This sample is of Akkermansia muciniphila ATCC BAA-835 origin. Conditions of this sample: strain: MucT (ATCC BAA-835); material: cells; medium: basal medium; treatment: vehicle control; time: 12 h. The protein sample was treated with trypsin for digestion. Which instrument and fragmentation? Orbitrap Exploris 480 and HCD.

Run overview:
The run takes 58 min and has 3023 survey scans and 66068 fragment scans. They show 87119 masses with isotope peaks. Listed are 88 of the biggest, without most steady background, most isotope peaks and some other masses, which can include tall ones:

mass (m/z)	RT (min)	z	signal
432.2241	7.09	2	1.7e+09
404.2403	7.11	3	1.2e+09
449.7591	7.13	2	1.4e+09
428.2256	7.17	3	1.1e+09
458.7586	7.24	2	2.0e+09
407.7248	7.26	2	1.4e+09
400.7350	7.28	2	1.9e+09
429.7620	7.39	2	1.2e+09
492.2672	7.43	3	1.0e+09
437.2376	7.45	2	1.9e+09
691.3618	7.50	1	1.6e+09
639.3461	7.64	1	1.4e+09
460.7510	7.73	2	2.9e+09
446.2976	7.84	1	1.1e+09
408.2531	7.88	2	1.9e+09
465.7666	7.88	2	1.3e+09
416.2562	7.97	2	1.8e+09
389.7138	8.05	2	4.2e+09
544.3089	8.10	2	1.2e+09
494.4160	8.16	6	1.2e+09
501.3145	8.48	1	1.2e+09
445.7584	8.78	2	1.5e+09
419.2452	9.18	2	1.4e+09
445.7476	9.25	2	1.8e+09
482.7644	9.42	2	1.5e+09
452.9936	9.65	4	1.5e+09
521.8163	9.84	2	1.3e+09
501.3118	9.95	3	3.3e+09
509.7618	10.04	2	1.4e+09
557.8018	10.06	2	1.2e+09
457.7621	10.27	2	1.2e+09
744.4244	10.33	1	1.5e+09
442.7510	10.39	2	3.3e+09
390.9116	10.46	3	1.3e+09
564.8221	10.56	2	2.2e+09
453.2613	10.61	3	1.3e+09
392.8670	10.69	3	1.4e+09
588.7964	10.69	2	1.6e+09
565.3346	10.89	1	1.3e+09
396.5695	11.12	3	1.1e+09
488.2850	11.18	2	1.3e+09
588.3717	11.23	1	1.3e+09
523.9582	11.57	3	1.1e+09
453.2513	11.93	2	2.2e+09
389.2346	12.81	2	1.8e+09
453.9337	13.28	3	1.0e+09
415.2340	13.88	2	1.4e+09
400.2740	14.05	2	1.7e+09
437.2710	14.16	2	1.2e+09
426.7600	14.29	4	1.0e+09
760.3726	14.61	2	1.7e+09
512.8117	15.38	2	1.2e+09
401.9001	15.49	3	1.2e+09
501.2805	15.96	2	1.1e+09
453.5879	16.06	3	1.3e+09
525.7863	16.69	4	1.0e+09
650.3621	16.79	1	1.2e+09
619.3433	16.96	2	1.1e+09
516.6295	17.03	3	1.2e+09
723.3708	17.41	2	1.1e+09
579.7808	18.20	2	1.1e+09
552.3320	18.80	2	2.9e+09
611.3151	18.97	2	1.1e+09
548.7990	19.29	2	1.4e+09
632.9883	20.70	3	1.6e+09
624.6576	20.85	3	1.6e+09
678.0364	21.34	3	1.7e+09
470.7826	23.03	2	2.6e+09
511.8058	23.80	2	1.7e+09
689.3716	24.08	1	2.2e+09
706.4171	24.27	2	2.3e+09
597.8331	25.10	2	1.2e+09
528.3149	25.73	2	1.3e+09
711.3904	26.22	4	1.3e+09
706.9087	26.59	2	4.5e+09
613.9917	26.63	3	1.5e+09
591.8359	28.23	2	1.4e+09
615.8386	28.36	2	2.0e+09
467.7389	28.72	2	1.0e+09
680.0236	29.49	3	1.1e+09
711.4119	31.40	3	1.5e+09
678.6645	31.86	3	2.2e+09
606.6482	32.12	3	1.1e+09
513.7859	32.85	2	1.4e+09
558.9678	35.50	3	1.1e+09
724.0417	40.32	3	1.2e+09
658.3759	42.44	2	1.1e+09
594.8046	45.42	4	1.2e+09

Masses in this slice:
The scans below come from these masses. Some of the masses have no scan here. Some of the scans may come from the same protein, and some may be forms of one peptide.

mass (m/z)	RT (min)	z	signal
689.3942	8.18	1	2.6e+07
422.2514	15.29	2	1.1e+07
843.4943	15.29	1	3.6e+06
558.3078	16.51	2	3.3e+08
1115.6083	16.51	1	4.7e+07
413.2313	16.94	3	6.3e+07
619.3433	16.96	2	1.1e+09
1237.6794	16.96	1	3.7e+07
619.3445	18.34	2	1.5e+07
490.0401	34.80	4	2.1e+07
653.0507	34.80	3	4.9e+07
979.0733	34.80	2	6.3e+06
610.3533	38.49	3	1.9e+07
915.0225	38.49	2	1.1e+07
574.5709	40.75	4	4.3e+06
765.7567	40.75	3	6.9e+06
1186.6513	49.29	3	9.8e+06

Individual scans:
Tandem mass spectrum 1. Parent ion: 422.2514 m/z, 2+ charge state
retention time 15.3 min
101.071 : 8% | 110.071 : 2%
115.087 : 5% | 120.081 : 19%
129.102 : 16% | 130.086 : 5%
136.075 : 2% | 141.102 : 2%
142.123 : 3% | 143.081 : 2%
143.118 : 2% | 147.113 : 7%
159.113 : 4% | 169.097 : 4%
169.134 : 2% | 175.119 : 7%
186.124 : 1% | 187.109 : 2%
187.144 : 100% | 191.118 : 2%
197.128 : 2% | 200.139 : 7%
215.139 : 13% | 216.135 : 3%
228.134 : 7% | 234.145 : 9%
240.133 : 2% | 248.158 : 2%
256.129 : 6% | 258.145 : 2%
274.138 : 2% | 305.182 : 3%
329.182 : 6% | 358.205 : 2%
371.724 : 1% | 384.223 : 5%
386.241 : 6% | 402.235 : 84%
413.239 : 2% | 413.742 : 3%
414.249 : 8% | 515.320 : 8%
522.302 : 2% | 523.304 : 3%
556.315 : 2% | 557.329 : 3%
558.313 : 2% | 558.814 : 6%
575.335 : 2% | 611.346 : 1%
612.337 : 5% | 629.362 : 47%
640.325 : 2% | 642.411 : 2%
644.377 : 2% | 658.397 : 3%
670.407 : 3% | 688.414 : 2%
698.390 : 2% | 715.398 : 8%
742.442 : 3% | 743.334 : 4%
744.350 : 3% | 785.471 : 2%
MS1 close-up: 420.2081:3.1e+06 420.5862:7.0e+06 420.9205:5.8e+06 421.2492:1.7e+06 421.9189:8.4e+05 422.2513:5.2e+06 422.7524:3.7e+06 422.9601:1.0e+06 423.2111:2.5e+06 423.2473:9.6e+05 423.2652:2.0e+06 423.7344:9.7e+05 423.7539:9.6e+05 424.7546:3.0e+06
Assignment: TINIPASK
Match probability: 99%
Alternatives: none
Protein: Histone family protein DNA-binding protein (Amuc_1896, B2UNJ4)
Ions assigned: a2+ (187.14), y4+ (402.24), y6+ (629.36), y1-H2O+ (129.10), b2+ (215.14), y2+ (234.15), y5+ (515.32), y1+ (147.11), internal-IN (228.13), internal-IN-CO (200.14), internal-PAS (256.13), b3+ (329.18), y4-H2O+ (384.22), y6-NH3+ (612.34), y1-NH3+ (130.09), internal-PA (169.10), y3+ (305.18), y7+ (742.44), y2-H2O+ (216.14), internal-PA-CO (141.10), b2-H2O+ (197.13), y7++ (371.72), y6-H2O+ (611.35)

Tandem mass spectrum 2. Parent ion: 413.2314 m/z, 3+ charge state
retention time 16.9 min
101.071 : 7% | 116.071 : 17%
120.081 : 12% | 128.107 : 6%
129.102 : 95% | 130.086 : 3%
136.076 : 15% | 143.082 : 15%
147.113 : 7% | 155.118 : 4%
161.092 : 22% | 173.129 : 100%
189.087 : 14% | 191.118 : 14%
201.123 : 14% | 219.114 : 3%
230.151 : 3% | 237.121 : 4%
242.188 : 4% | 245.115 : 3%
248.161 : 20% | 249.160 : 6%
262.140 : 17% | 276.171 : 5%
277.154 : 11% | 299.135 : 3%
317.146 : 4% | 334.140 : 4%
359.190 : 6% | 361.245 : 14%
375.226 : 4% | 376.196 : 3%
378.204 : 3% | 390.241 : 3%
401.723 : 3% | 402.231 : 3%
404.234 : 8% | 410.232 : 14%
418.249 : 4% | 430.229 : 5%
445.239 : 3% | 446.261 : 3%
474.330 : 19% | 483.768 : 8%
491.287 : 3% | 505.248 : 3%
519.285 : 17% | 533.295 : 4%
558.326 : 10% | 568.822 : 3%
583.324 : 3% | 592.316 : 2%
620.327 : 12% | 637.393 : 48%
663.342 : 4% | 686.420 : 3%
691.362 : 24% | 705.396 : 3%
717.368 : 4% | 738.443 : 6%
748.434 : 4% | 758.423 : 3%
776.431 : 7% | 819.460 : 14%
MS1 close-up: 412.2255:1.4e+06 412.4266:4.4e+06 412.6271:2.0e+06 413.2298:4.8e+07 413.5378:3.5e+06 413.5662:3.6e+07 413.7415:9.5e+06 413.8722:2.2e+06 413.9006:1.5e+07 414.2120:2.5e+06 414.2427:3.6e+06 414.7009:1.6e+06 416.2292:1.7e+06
Assignment: TVAFKASSALKD
Match probability: 99%
Alternatives: none
Protein: Histone family protein DNA-binding protein (Amuc_1896, B2UNJ4)
Ions assigned: a2+ (173.13), y7+ (691.36), y2+ (262.14), y10++ (519.29), y8+ (819.46), b2+ (201.12), y8++ (410.23), y6+ (620.33), Imm-F (120.08), y9++ (483.77), internal-AFKA (418.25), y3+ (375.23), y5+ (533.30), internal-ASSA (317.15), y8-NH3++ (401.72), b7+ (705.40), y2-NH3+ (245.12), y4+ (446.26), y11++ (568.82)
Further peaks fit a co-eluting peptide: STYLITK [z=2] - y1+ (147.11), b2+ (189.09), y2+ (248.16), y3+ (361.25), y4+ (474.33), y5+ (637.39), y6+ (738.44)

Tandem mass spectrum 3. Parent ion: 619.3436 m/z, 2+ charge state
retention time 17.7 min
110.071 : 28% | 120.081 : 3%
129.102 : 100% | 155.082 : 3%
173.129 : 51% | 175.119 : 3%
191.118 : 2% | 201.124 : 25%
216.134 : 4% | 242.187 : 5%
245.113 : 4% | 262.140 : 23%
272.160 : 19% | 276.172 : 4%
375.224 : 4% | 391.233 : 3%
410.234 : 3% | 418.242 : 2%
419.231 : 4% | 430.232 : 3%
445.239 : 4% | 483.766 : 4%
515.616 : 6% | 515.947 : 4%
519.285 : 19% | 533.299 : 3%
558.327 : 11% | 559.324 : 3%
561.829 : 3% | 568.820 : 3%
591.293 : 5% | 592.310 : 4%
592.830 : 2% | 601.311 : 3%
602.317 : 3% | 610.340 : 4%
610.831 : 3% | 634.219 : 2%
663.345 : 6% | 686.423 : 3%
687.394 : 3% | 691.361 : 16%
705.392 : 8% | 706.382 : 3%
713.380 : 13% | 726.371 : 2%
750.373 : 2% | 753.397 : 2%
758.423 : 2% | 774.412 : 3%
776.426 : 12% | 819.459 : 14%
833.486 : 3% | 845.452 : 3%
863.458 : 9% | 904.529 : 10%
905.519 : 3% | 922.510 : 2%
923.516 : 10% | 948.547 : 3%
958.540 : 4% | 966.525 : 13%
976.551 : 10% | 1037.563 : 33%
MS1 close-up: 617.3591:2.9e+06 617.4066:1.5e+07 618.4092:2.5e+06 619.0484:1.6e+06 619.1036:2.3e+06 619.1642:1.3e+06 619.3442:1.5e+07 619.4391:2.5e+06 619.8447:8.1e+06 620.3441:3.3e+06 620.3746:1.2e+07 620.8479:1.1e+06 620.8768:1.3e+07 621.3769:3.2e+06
The same neutral mass as scan 2, at another charge. The peaks in common include that scan's y3+, y5+, y7+, y8+, y8++, y9++, y10++ and y11++.
Assignment: TVAFKASSALKD
Match probability: 99%
Alternatives: none
Protein: Histone family protein DNA-binding protein (Amuc_1896, B2UNJ4)
Ions assigned: a2+ (173.13), y10+ (1037.56), b2+ (201.12), y2+ (262.14), b3+ (272.16), y10++ (519.29), y7+ (691.36), y8+ (819.46), y9+ (966.53), b10+ (976.55), b9+ (863.46), b7+ (705.39), internal-LK (242.19), precursor-H2O++ (610.34), y2-NH3+ (245.11), b4+ (419.23), y3+ (375.22), y9++ (483.77), b10-H2O+ (958.54), internal-FK (276.17), y11++ (568.82), a10+ (948.55), precursor-NH3++ (610.83), a4+ (391.23), y5+ (533.30), b9-H2O+ (845.45), y6-H2O+ (602.32), y8++ (410.23), Imm-F (120.08), b8-H2O+ (774.41), internal-AFKA (418.24)

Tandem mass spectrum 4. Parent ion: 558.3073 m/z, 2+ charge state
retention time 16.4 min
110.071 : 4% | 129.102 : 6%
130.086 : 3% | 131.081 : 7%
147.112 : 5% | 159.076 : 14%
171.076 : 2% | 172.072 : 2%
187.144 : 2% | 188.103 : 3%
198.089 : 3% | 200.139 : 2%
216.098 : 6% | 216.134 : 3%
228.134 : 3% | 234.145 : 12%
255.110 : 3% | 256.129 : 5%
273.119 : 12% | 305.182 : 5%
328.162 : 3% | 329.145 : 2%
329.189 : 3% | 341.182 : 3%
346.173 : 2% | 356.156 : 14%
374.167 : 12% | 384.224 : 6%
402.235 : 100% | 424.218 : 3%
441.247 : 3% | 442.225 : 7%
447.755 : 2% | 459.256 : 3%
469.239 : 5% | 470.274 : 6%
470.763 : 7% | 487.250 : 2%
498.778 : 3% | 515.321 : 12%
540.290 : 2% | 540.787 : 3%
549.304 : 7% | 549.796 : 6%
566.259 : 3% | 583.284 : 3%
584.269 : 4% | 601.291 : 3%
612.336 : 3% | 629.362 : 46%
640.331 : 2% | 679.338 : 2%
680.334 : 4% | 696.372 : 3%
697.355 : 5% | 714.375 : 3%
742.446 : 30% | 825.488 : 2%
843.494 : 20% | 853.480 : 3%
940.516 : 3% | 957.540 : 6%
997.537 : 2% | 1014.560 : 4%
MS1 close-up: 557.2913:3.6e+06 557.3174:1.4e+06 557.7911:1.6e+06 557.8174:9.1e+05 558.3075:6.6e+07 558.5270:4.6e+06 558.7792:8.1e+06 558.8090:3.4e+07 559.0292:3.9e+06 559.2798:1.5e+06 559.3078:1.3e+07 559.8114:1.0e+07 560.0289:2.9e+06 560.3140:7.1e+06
Compared with scan 1, this peptide measures about 272.11 Da heavier. Shared peaks include scan 1's y1+, y2+, y3+, y4+, y5+, y6+ and y7+. Moved by the same mass: that scan's b2+ to 487.25 (b5+ here), b3+ to 601.29 (b6+ here).
Assignment: TGNTINIPASK
Match probability: 99%
Alternatives: none
Protein: Histone family protein DNA-binding protein (Amuc_1896, B2UNJ4)
Ions assigned: y4+ (402.24), y6+ (629.36), y7+ (742.45), y8+ (843.49), b2+ (159.08), b4-H2O+ (356.16), b4+ (374.17), b3+ (273.12), y5+ (515.32), y2+ (234.15), y9-NH3++ (470.76), a2+ (131.08), precursor-H2O++ (549.30), y9+ (957.54), y4-H2O+ (384.22), y1-H2O+ (129.10), internal-NT (216.10), precursor-NH3++ (549.80), y1+ (147.11), b7-NH3+ (697.36), internal-PAS (256.13), y3+ (305.18), b5-H2O+ (469.24), b6-NH3+ (584.27), y10+ (1014.56), internal-NT-CO (188.10), y6-NH3+ (612.34), b3-H2O+ (255.11), y10-H2O++ (498.78), internal-IN (228.13), b7+ (714.38), b7-H2O+ (696.37), b6-H2O+ (583.28), internal-NT-H2O (198.09), y9-NH3+ (940.52), y2-H2O+ (216.13), y1-NH3+ (130.09), a5+ (459.26), b6+ (601.29), y10-NH3+ (997.54), y8-H2O+ (825.49), b5+ (487.25), internal-GN (172.07), a4+ (346.17), internal-IN-CO (200.14)

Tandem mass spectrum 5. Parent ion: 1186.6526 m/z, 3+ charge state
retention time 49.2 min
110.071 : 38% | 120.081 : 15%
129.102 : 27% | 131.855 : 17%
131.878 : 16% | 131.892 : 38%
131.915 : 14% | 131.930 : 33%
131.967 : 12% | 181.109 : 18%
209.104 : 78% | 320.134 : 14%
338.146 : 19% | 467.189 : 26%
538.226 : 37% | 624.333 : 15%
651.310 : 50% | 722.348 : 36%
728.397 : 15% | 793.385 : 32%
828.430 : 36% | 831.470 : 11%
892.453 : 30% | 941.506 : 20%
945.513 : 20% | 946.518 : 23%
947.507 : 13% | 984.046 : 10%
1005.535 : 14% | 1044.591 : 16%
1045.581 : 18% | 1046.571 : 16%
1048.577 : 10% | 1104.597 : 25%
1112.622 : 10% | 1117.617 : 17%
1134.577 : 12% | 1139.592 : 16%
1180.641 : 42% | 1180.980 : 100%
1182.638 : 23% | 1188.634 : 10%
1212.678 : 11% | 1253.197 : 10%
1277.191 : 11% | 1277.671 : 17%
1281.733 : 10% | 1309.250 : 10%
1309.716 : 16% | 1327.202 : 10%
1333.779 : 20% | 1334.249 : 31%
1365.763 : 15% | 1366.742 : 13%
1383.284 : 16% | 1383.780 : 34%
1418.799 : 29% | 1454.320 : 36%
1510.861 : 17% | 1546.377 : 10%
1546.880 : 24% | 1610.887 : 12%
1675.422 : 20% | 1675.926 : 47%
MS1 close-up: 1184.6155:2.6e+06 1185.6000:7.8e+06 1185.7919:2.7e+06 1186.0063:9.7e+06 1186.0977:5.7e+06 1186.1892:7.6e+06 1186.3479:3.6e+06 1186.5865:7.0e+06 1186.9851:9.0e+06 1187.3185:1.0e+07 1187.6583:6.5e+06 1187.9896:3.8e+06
Assignment: HAEEALAAVLESIKEGVKESGKVQIIGFGTFATK
Match probability: 99%
Alternatives: none
Protein: Histone family protein DNA-binding protein (Amuc_1896, B2UNJ4)
Ions assigned: precursor-NH3+++ (1180.98), b2+ (209.10), b6+ (651.31), y32++ M+1 (1675.93), precursor-H2O+++ (1180.64), Imm-H (110.07), b5+ (538.23), y28++ (1454.32), y8+ (828.43), b7+ (722.35), y26++ M+1 (1383.78), b8+ (793.39), b9+ (892.45), y27++ (1418.80), y1-H2O+ (129.10), b4+ (467.19), y30++ M+1 (1546.88), y11+ (1182.64), y32++ (1675.42), y9+ (941.51), b3+ (338.15), a2+ (181.11), y29++ (1510.86), y26++ (1383.28), b26++ (1365.76), y6+ (624.33), Imm-F (120.08), b10+ (1005.54), b3-H2O+ (320.13), b11+ (1134.58), y31++ (1610.89), y23++ (1212.68), y24++ (1277.19), y12+ (1281.73), b23++ (1188.63), y21++ (1112.62), y30++ (1546.38), y19++ (984.05), y20++ (1048.58)

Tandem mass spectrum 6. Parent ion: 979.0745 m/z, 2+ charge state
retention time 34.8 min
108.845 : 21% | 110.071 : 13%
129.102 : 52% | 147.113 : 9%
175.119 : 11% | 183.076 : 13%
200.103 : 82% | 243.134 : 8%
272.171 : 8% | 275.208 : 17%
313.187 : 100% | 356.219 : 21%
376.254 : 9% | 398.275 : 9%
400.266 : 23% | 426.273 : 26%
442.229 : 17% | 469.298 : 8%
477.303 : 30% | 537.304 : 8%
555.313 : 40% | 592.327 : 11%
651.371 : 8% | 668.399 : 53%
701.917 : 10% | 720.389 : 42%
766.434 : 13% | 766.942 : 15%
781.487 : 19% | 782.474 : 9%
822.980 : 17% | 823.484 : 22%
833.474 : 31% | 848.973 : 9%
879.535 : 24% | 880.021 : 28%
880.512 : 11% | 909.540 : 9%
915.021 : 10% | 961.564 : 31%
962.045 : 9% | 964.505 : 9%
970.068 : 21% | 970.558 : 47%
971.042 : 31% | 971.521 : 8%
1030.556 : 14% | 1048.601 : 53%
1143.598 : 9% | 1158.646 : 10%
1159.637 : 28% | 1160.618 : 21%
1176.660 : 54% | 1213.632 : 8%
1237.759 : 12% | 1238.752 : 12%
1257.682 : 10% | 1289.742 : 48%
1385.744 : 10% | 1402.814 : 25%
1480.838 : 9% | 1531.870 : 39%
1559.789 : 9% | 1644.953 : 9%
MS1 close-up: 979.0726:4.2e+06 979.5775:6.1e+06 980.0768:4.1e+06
Assignment: AQLIELIQSKLGADTTKK
Match probability: 99%
Alternatives: none
Protein: Histone family protein DNA-binding protein (Amuc_1896, B2UNJ4)
Ions assigned: b3+ (313.19), b2+ (200.10), y11+ (1176.66), y10+ (1048.60), b6+ (668.40), y1-H2O+ (129.10), y12+ (1289.74), precursor-NH3++ (970.56), y7+ (720.39), b5+ (555.31), y14+ (1531.87), y9+ (961.56), y8+ (833.47), y4+ (477.30), y11-NH3+ (1159.64), b4+ (426.27), y13+ (1402.81), y15++ M+1 (823.48), internal-LIE (356.22), precursor-H2O++ (970.07), b7+ (781.49), y15++ (822.98), y2+ (275.21), y14++ M+1 (766.94), y14++ (766.43), b2-NH3+ (183.08), b11+ M+1 (1238.75), b11+ (1237.76), y5+ (592.33), y11-H2O+ (1158.65), y13++ (701.92), b14+ (1480.84), b8+ (909.54), a4+ (398.28), y1+ (147.11), y15+ (1644.95), y3+ (376.25), internal-LIEL (469.30), internal-IE (243.13), b5-H2O+ (537.30), b6-NH3+ (651.37)

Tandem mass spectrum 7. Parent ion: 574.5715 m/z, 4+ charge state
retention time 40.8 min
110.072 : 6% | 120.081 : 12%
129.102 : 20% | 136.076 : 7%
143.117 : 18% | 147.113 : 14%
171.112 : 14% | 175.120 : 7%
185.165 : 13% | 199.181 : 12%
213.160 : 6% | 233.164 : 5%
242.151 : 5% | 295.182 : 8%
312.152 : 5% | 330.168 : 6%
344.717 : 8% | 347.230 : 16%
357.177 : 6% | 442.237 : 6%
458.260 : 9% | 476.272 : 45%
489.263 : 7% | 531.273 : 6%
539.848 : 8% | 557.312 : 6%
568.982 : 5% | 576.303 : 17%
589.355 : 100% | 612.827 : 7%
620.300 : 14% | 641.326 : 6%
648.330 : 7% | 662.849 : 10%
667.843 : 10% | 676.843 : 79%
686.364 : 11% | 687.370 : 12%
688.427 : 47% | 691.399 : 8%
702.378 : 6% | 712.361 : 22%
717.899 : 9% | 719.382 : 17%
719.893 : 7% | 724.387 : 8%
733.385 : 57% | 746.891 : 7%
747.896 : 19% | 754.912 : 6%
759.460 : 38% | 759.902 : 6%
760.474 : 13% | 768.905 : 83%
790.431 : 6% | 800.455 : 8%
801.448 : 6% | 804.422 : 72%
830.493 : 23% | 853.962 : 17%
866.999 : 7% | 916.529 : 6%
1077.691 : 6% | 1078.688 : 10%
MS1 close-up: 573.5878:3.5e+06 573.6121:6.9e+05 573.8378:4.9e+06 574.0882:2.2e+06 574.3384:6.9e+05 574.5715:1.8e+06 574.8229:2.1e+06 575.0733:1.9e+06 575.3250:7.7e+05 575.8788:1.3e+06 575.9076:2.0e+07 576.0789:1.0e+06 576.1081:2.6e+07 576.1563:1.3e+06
Assignment: LGADTTKKHAEEALAAVLESIK
Match probability: 99%
Alternatives: none
Protein: Histone family protein DNA-binding protein (Amuc_1896, B2UNJ4)
Ions assigned: y5+ (589.36), b15++ (768.91), b13++ (676.84), b16++ (804.42), b14++ (733.39), y6+ (688.43), y4+ (476.27), y7+ (759.46), y8+ (830.49), y1-H2O+ (129.10), a2+ (143.12), b17++ (853.96), y3+ (347.23), b2+ (171.11), y1+ (147.11), internal-VL-CO (185.17), b7+ (687.37), b13-H2O++ (667.84), y4-H2O+ (458.26), b14-H2O++ (724.39), y6++ (344.72), y5++ (295.18), b14+++ (489.26), Imm-H (110.07), internal-VL (213.16), internal-LES (330.17), b12++ (641.33), b15-H2O++ (759.90), b4+ (357.18), b3+ (242.15)

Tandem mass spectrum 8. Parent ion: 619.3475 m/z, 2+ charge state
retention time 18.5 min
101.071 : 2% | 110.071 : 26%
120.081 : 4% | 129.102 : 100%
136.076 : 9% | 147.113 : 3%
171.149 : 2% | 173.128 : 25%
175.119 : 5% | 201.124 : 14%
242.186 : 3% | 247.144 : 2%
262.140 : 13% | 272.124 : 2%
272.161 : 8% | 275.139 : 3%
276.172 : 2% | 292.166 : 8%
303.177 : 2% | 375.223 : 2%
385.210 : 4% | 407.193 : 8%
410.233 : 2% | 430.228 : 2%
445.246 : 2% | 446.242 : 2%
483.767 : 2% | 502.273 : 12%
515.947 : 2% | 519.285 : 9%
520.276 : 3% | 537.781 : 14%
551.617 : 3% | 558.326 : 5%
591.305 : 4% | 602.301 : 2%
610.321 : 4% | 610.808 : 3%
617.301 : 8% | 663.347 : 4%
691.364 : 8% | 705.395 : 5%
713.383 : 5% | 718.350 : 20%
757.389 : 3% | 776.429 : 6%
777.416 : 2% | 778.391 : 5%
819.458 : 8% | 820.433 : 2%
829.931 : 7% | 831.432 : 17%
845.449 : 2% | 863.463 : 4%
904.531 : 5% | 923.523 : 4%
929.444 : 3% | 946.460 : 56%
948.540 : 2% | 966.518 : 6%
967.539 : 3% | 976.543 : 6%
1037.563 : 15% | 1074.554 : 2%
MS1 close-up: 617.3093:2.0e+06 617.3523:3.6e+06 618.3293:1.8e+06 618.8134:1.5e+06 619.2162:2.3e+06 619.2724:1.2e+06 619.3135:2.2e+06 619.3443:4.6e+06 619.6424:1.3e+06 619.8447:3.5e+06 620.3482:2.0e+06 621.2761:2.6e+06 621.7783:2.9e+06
The same precursor as scan 3. Recurring here: scan 3's y3+, y7+, y8+, y8++, y9+, y9++, y10+ and y10++.
Assignment: TVAFKASSALKD
Match probability: 99%
Alternatives: none
Protein: Histone family protein DNA-binding protein (Amuc_1896, B2UNJ4)
Ions assigned: a2+ (173.13), y10+ (1037.56), b2+ (201.12), y2+ (262.14), y10++ (519.29), y8+ (819.46), y7+ (691.36), b3+ (272.16), y9+ (966.52), b10+ (976.54), b7+ (705.40), b9+ (863.46), Imm-F (120.08), y3+ (375.22), b9-H2O+ (845.45), y8++ (410.23), y9++ (483.77)

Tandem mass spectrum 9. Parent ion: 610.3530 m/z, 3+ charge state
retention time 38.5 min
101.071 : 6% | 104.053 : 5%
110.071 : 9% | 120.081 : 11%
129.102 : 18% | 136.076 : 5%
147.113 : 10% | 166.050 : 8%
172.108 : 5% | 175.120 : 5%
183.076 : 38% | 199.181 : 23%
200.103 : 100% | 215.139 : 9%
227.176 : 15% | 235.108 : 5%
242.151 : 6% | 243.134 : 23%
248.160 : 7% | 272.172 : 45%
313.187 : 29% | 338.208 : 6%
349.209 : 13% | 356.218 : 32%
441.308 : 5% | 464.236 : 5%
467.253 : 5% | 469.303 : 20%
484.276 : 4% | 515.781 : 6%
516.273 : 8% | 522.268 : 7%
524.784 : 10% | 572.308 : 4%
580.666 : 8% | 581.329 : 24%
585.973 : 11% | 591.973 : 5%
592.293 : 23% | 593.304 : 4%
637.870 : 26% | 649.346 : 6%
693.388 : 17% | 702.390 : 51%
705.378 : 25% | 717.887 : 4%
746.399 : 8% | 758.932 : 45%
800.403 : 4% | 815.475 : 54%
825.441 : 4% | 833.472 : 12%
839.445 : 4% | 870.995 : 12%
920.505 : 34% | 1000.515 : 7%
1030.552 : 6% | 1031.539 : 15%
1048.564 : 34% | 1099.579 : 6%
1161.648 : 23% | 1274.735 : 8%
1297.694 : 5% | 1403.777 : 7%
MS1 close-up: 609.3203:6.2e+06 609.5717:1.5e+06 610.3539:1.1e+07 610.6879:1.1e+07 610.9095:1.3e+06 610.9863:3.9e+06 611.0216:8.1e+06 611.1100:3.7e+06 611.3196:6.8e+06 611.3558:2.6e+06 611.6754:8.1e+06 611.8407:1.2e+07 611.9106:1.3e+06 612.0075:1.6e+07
Relative to scan 6, the neutral mass is about 128.10 Da lighter. Recurring here: scan 6's b2+, b3+ and y1+. Moved by the same mass: scan 6's y3+ to 248.16 (y2+ here), y4+ to 349.21 (y3+ here), y5+ to 464.24 (y4+ here), y7+ to 592.29 (y6+ here), y8+ to 705.38 (y7+ here).
Assignment: AQLIELIQSKLGADTTK
Match probability: 99%
Alternatives: none
Protein: Histone family protein DNA-binding protein (Amuc_1896, B2UNJ4)
Ions assigned: b2+ (200.10), y15++ (815.48), y13++ (702.39), y14++ (758.93), b2-NH3+ (183.08), y10+ (1048.56), y9+ (920.51), internal-LIE (356.22), b3+ (313.19), y12++ (637.87), y7+ (705.38), y11++ (581.33), y11+ (1161.65), internal-IE (243.13), internal-LI-CO (199.18), y6+ (592.29), internal-LIEL (469.30), y1-H2O+ (129.10), y13-H2O++ (693.39), y10-NH3+ (1031.54), internal-LI (227.18), y3+ (349.21), y16-NH3++ (871.00), y8+ (833.47), y1+ (147.11), y10++ (524.78), internal-IE-CO (215.14), y10-NH3++ (516.27), y12+ (1274.74), y2+ (248.16), y13+ (1403.78), y10-H2O++ (515.78), Imm-Q (101.07), internal-QL (242.15), y10-H2O+ (1030.55), internal-LIE-H2O (338.21), a2+ (172.11), y4+ (464.24), internal-QLIE (484.28)

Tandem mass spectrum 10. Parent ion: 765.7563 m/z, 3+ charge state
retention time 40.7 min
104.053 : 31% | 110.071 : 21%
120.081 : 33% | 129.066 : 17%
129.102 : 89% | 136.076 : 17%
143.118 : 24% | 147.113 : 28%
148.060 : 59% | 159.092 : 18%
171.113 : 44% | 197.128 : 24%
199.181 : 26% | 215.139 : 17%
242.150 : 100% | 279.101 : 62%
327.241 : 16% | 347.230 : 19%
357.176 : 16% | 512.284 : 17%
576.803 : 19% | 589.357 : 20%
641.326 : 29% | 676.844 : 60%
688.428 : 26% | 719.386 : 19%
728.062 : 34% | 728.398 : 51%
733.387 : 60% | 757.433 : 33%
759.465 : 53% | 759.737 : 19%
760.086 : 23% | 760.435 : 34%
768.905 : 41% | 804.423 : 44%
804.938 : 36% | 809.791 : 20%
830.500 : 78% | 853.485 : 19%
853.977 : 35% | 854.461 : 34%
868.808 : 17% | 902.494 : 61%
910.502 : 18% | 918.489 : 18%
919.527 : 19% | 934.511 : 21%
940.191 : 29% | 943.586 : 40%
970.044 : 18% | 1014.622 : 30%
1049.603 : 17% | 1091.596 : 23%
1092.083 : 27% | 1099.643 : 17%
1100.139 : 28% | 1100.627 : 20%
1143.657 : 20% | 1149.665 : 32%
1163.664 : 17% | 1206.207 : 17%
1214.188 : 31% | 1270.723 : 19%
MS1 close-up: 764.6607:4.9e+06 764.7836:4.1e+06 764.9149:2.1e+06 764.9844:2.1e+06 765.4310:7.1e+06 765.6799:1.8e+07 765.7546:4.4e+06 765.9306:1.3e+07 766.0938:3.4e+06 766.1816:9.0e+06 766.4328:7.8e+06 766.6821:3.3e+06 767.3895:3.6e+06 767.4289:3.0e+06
Same neutral mass as scan 7, in a different charge state and at about the same time. Recurring here: scan 7's b15++, b16++, y1+, y3+, y5+, y6+, y7+ and y8+.
Assignment: LGADTTKKHAEEALAAVLESIK
Match probability: 99%
Alternatives: none
Protein: Histone family protein DNA-binding protein (Amuc_1896, B2UNJ4)
Ions assigned: b3+ (242.15), y1-H2O+ (129.10), y8+ (830.50), b13++ (676.84), b14++ (733.39), y7+ (759.47), y21+++ M+1 (728.40), b2+ (171.11), b16++ (804.42), b15++ (768.91), y9+ (943.59), y21+++ (728.06), y10+ (1014.62), b12++ (641.33), y1+ (147.11), y6+ (688.43), a2+ (143.12), precursor-NH3+++ (760.09), y21++ (1091.60), Imm-H (110.07), b9-H2O+ (934.51), y11+ (1143.66), y5+ (589.36), y3+ (347.23), y17++ (919.53), b11++ (576.80), b18++ (910.50), y18++ (970.04), b10++ (512.28), internal-GA (129.07), b4+ (357.18)

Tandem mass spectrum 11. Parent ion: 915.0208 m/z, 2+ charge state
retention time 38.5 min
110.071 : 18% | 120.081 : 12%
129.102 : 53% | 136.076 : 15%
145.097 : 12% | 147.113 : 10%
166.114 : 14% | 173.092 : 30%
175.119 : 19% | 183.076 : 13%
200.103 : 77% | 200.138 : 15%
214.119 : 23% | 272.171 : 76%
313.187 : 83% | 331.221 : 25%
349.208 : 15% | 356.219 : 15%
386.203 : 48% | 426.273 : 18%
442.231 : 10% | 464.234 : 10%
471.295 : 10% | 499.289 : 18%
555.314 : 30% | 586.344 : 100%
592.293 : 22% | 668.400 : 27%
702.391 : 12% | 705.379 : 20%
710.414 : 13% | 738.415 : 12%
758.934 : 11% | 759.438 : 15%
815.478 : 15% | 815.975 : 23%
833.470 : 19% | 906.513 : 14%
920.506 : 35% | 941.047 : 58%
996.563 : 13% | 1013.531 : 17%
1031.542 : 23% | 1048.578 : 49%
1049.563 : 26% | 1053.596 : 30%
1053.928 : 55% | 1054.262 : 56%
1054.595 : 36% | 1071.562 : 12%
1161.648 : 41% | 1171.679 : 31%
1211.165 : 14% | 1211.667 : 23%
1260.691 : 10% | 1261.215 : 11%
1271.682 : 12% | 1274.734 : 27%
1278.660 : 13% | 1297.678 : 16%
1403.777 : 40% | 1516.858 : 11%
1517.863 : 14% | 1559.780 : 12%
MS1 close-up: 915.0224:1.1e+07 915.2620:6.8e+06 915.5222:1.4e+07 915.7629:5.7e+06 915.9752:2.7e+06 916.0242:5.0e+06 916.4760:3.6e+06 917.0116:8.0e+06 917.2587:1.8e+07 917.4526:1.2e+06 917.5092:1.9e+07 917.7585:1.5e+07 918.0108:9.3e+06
Same neutral mass as scan 9, at another charge and at about the same time. Recurring here: scan 9's y8+, y9+, y11+, y12+, y13+, y13++, y14++ and y15++.
Assignment: AQLIELIQSKLGADTTK
Match probability: 99%
Alternatives: none
Protein: Histone family protein DNA-binding protein (Amuc_1896, B2UNJ4)
Ions assigned: b3+ (313.19), b2+ (200.10), y1-H2O+ (129.10), y11+ (1161.65), y13+ (1403.78), y9+ (920.51), b5+ (555.31), b6+ (668.40), y12+ (1274.73), y10-NH3+ (1031.54), y15++ M+1 (815.98), y6+ (592.29), y7+ (705.38), y8+ (833.47), b4+ (426.27), y14++ M+1 (759.44), y3+ (349.21), internal-LIE (356.22), y15++ (815.48), y14+ M+1 (1517.86), precursor-NH3++ (906.51), b2-NH3+ (183.08), y13++ (702.39), y14+ (1516.86), y14++ (758.93), y1+ (147.11), y4+ (464.23)

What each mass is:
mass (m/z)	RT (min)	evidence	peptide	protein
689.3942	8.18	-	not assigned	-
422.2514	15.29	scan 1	TINIPASK	Histone family protein DNA-binding protein (B2UNJ4)
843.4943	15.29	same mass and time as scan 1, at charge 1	TINIPASK	Histone family protein DNA-binding protein (B2UNJ4)
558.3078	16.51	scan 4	TGNTINIPASK	Histone family protein DNA-binding protein (B2UNJ4)
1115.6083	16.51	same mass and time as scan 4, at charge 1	TGNTINIPASK	Histone family protein DNA-binding protein (B2UNJ4)
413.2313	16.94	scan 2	TVAFKASSALKD	Histone family protein DNA-binding protein (B2UNJ4)
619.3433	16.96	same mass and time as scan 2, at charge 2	TVAFKASSALKD	Histone family protein DNA-binding protein (B2UNJ4)
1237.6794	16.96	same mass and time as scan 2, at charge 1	TVAFKASSALKD	Histone family protein DNA-binding protein (B2UNJ4)
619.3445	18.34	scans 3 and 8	TVAFKASSALKD	Histone family protein DNA-binding protein (B2UNJ4)
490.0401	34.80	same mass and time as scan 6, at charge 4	AQLIELIQSKLGADTTKK	Histone family protein DNA-binding protein (B2UNJ4)
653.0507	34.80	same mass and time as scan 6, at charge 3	AQLIELIQSKLGADTTKK	Histone family protein DNA-binding protein (B2UNJ4)
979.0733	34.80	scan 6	AQLIELIQSKLGADTTKK	Histone family protein DNA-binding protein (B2UNJ4)
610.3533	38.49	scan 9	AQLIELIQSKLGADTTK	Histone family protein DNA-binding protein (B2UNJ4)
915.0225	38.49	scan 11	AQLIELIQSKLGADTTK	Histone family protein DNA-binding protein (B2UNJ4)
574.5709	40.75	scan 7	LGADTTKKHAEEALAAVLESIK	Histone family protein DNA-binding protein (B2UNJ4)
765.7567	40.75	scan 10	LGADTTKKHAEEALAAVLESIK	Histone family protein DNA-binding protein (B2UNJ4)
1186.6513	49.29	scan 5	HAEEALAAVLESIKEGVKESGKVQIIGFGTFATK	Histone family protein DNA-binding protein (B2UNJ4)

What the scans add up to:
- Scans 1, 2, 3, 4, 5, 6, 7, 8, 9, 10 and 11: 7 peptides of Histone family protein DNA-binding protein (Amuc_1896, B2UNJ4). These scans cover residues 4-55 and 67-89 of its 89 residues.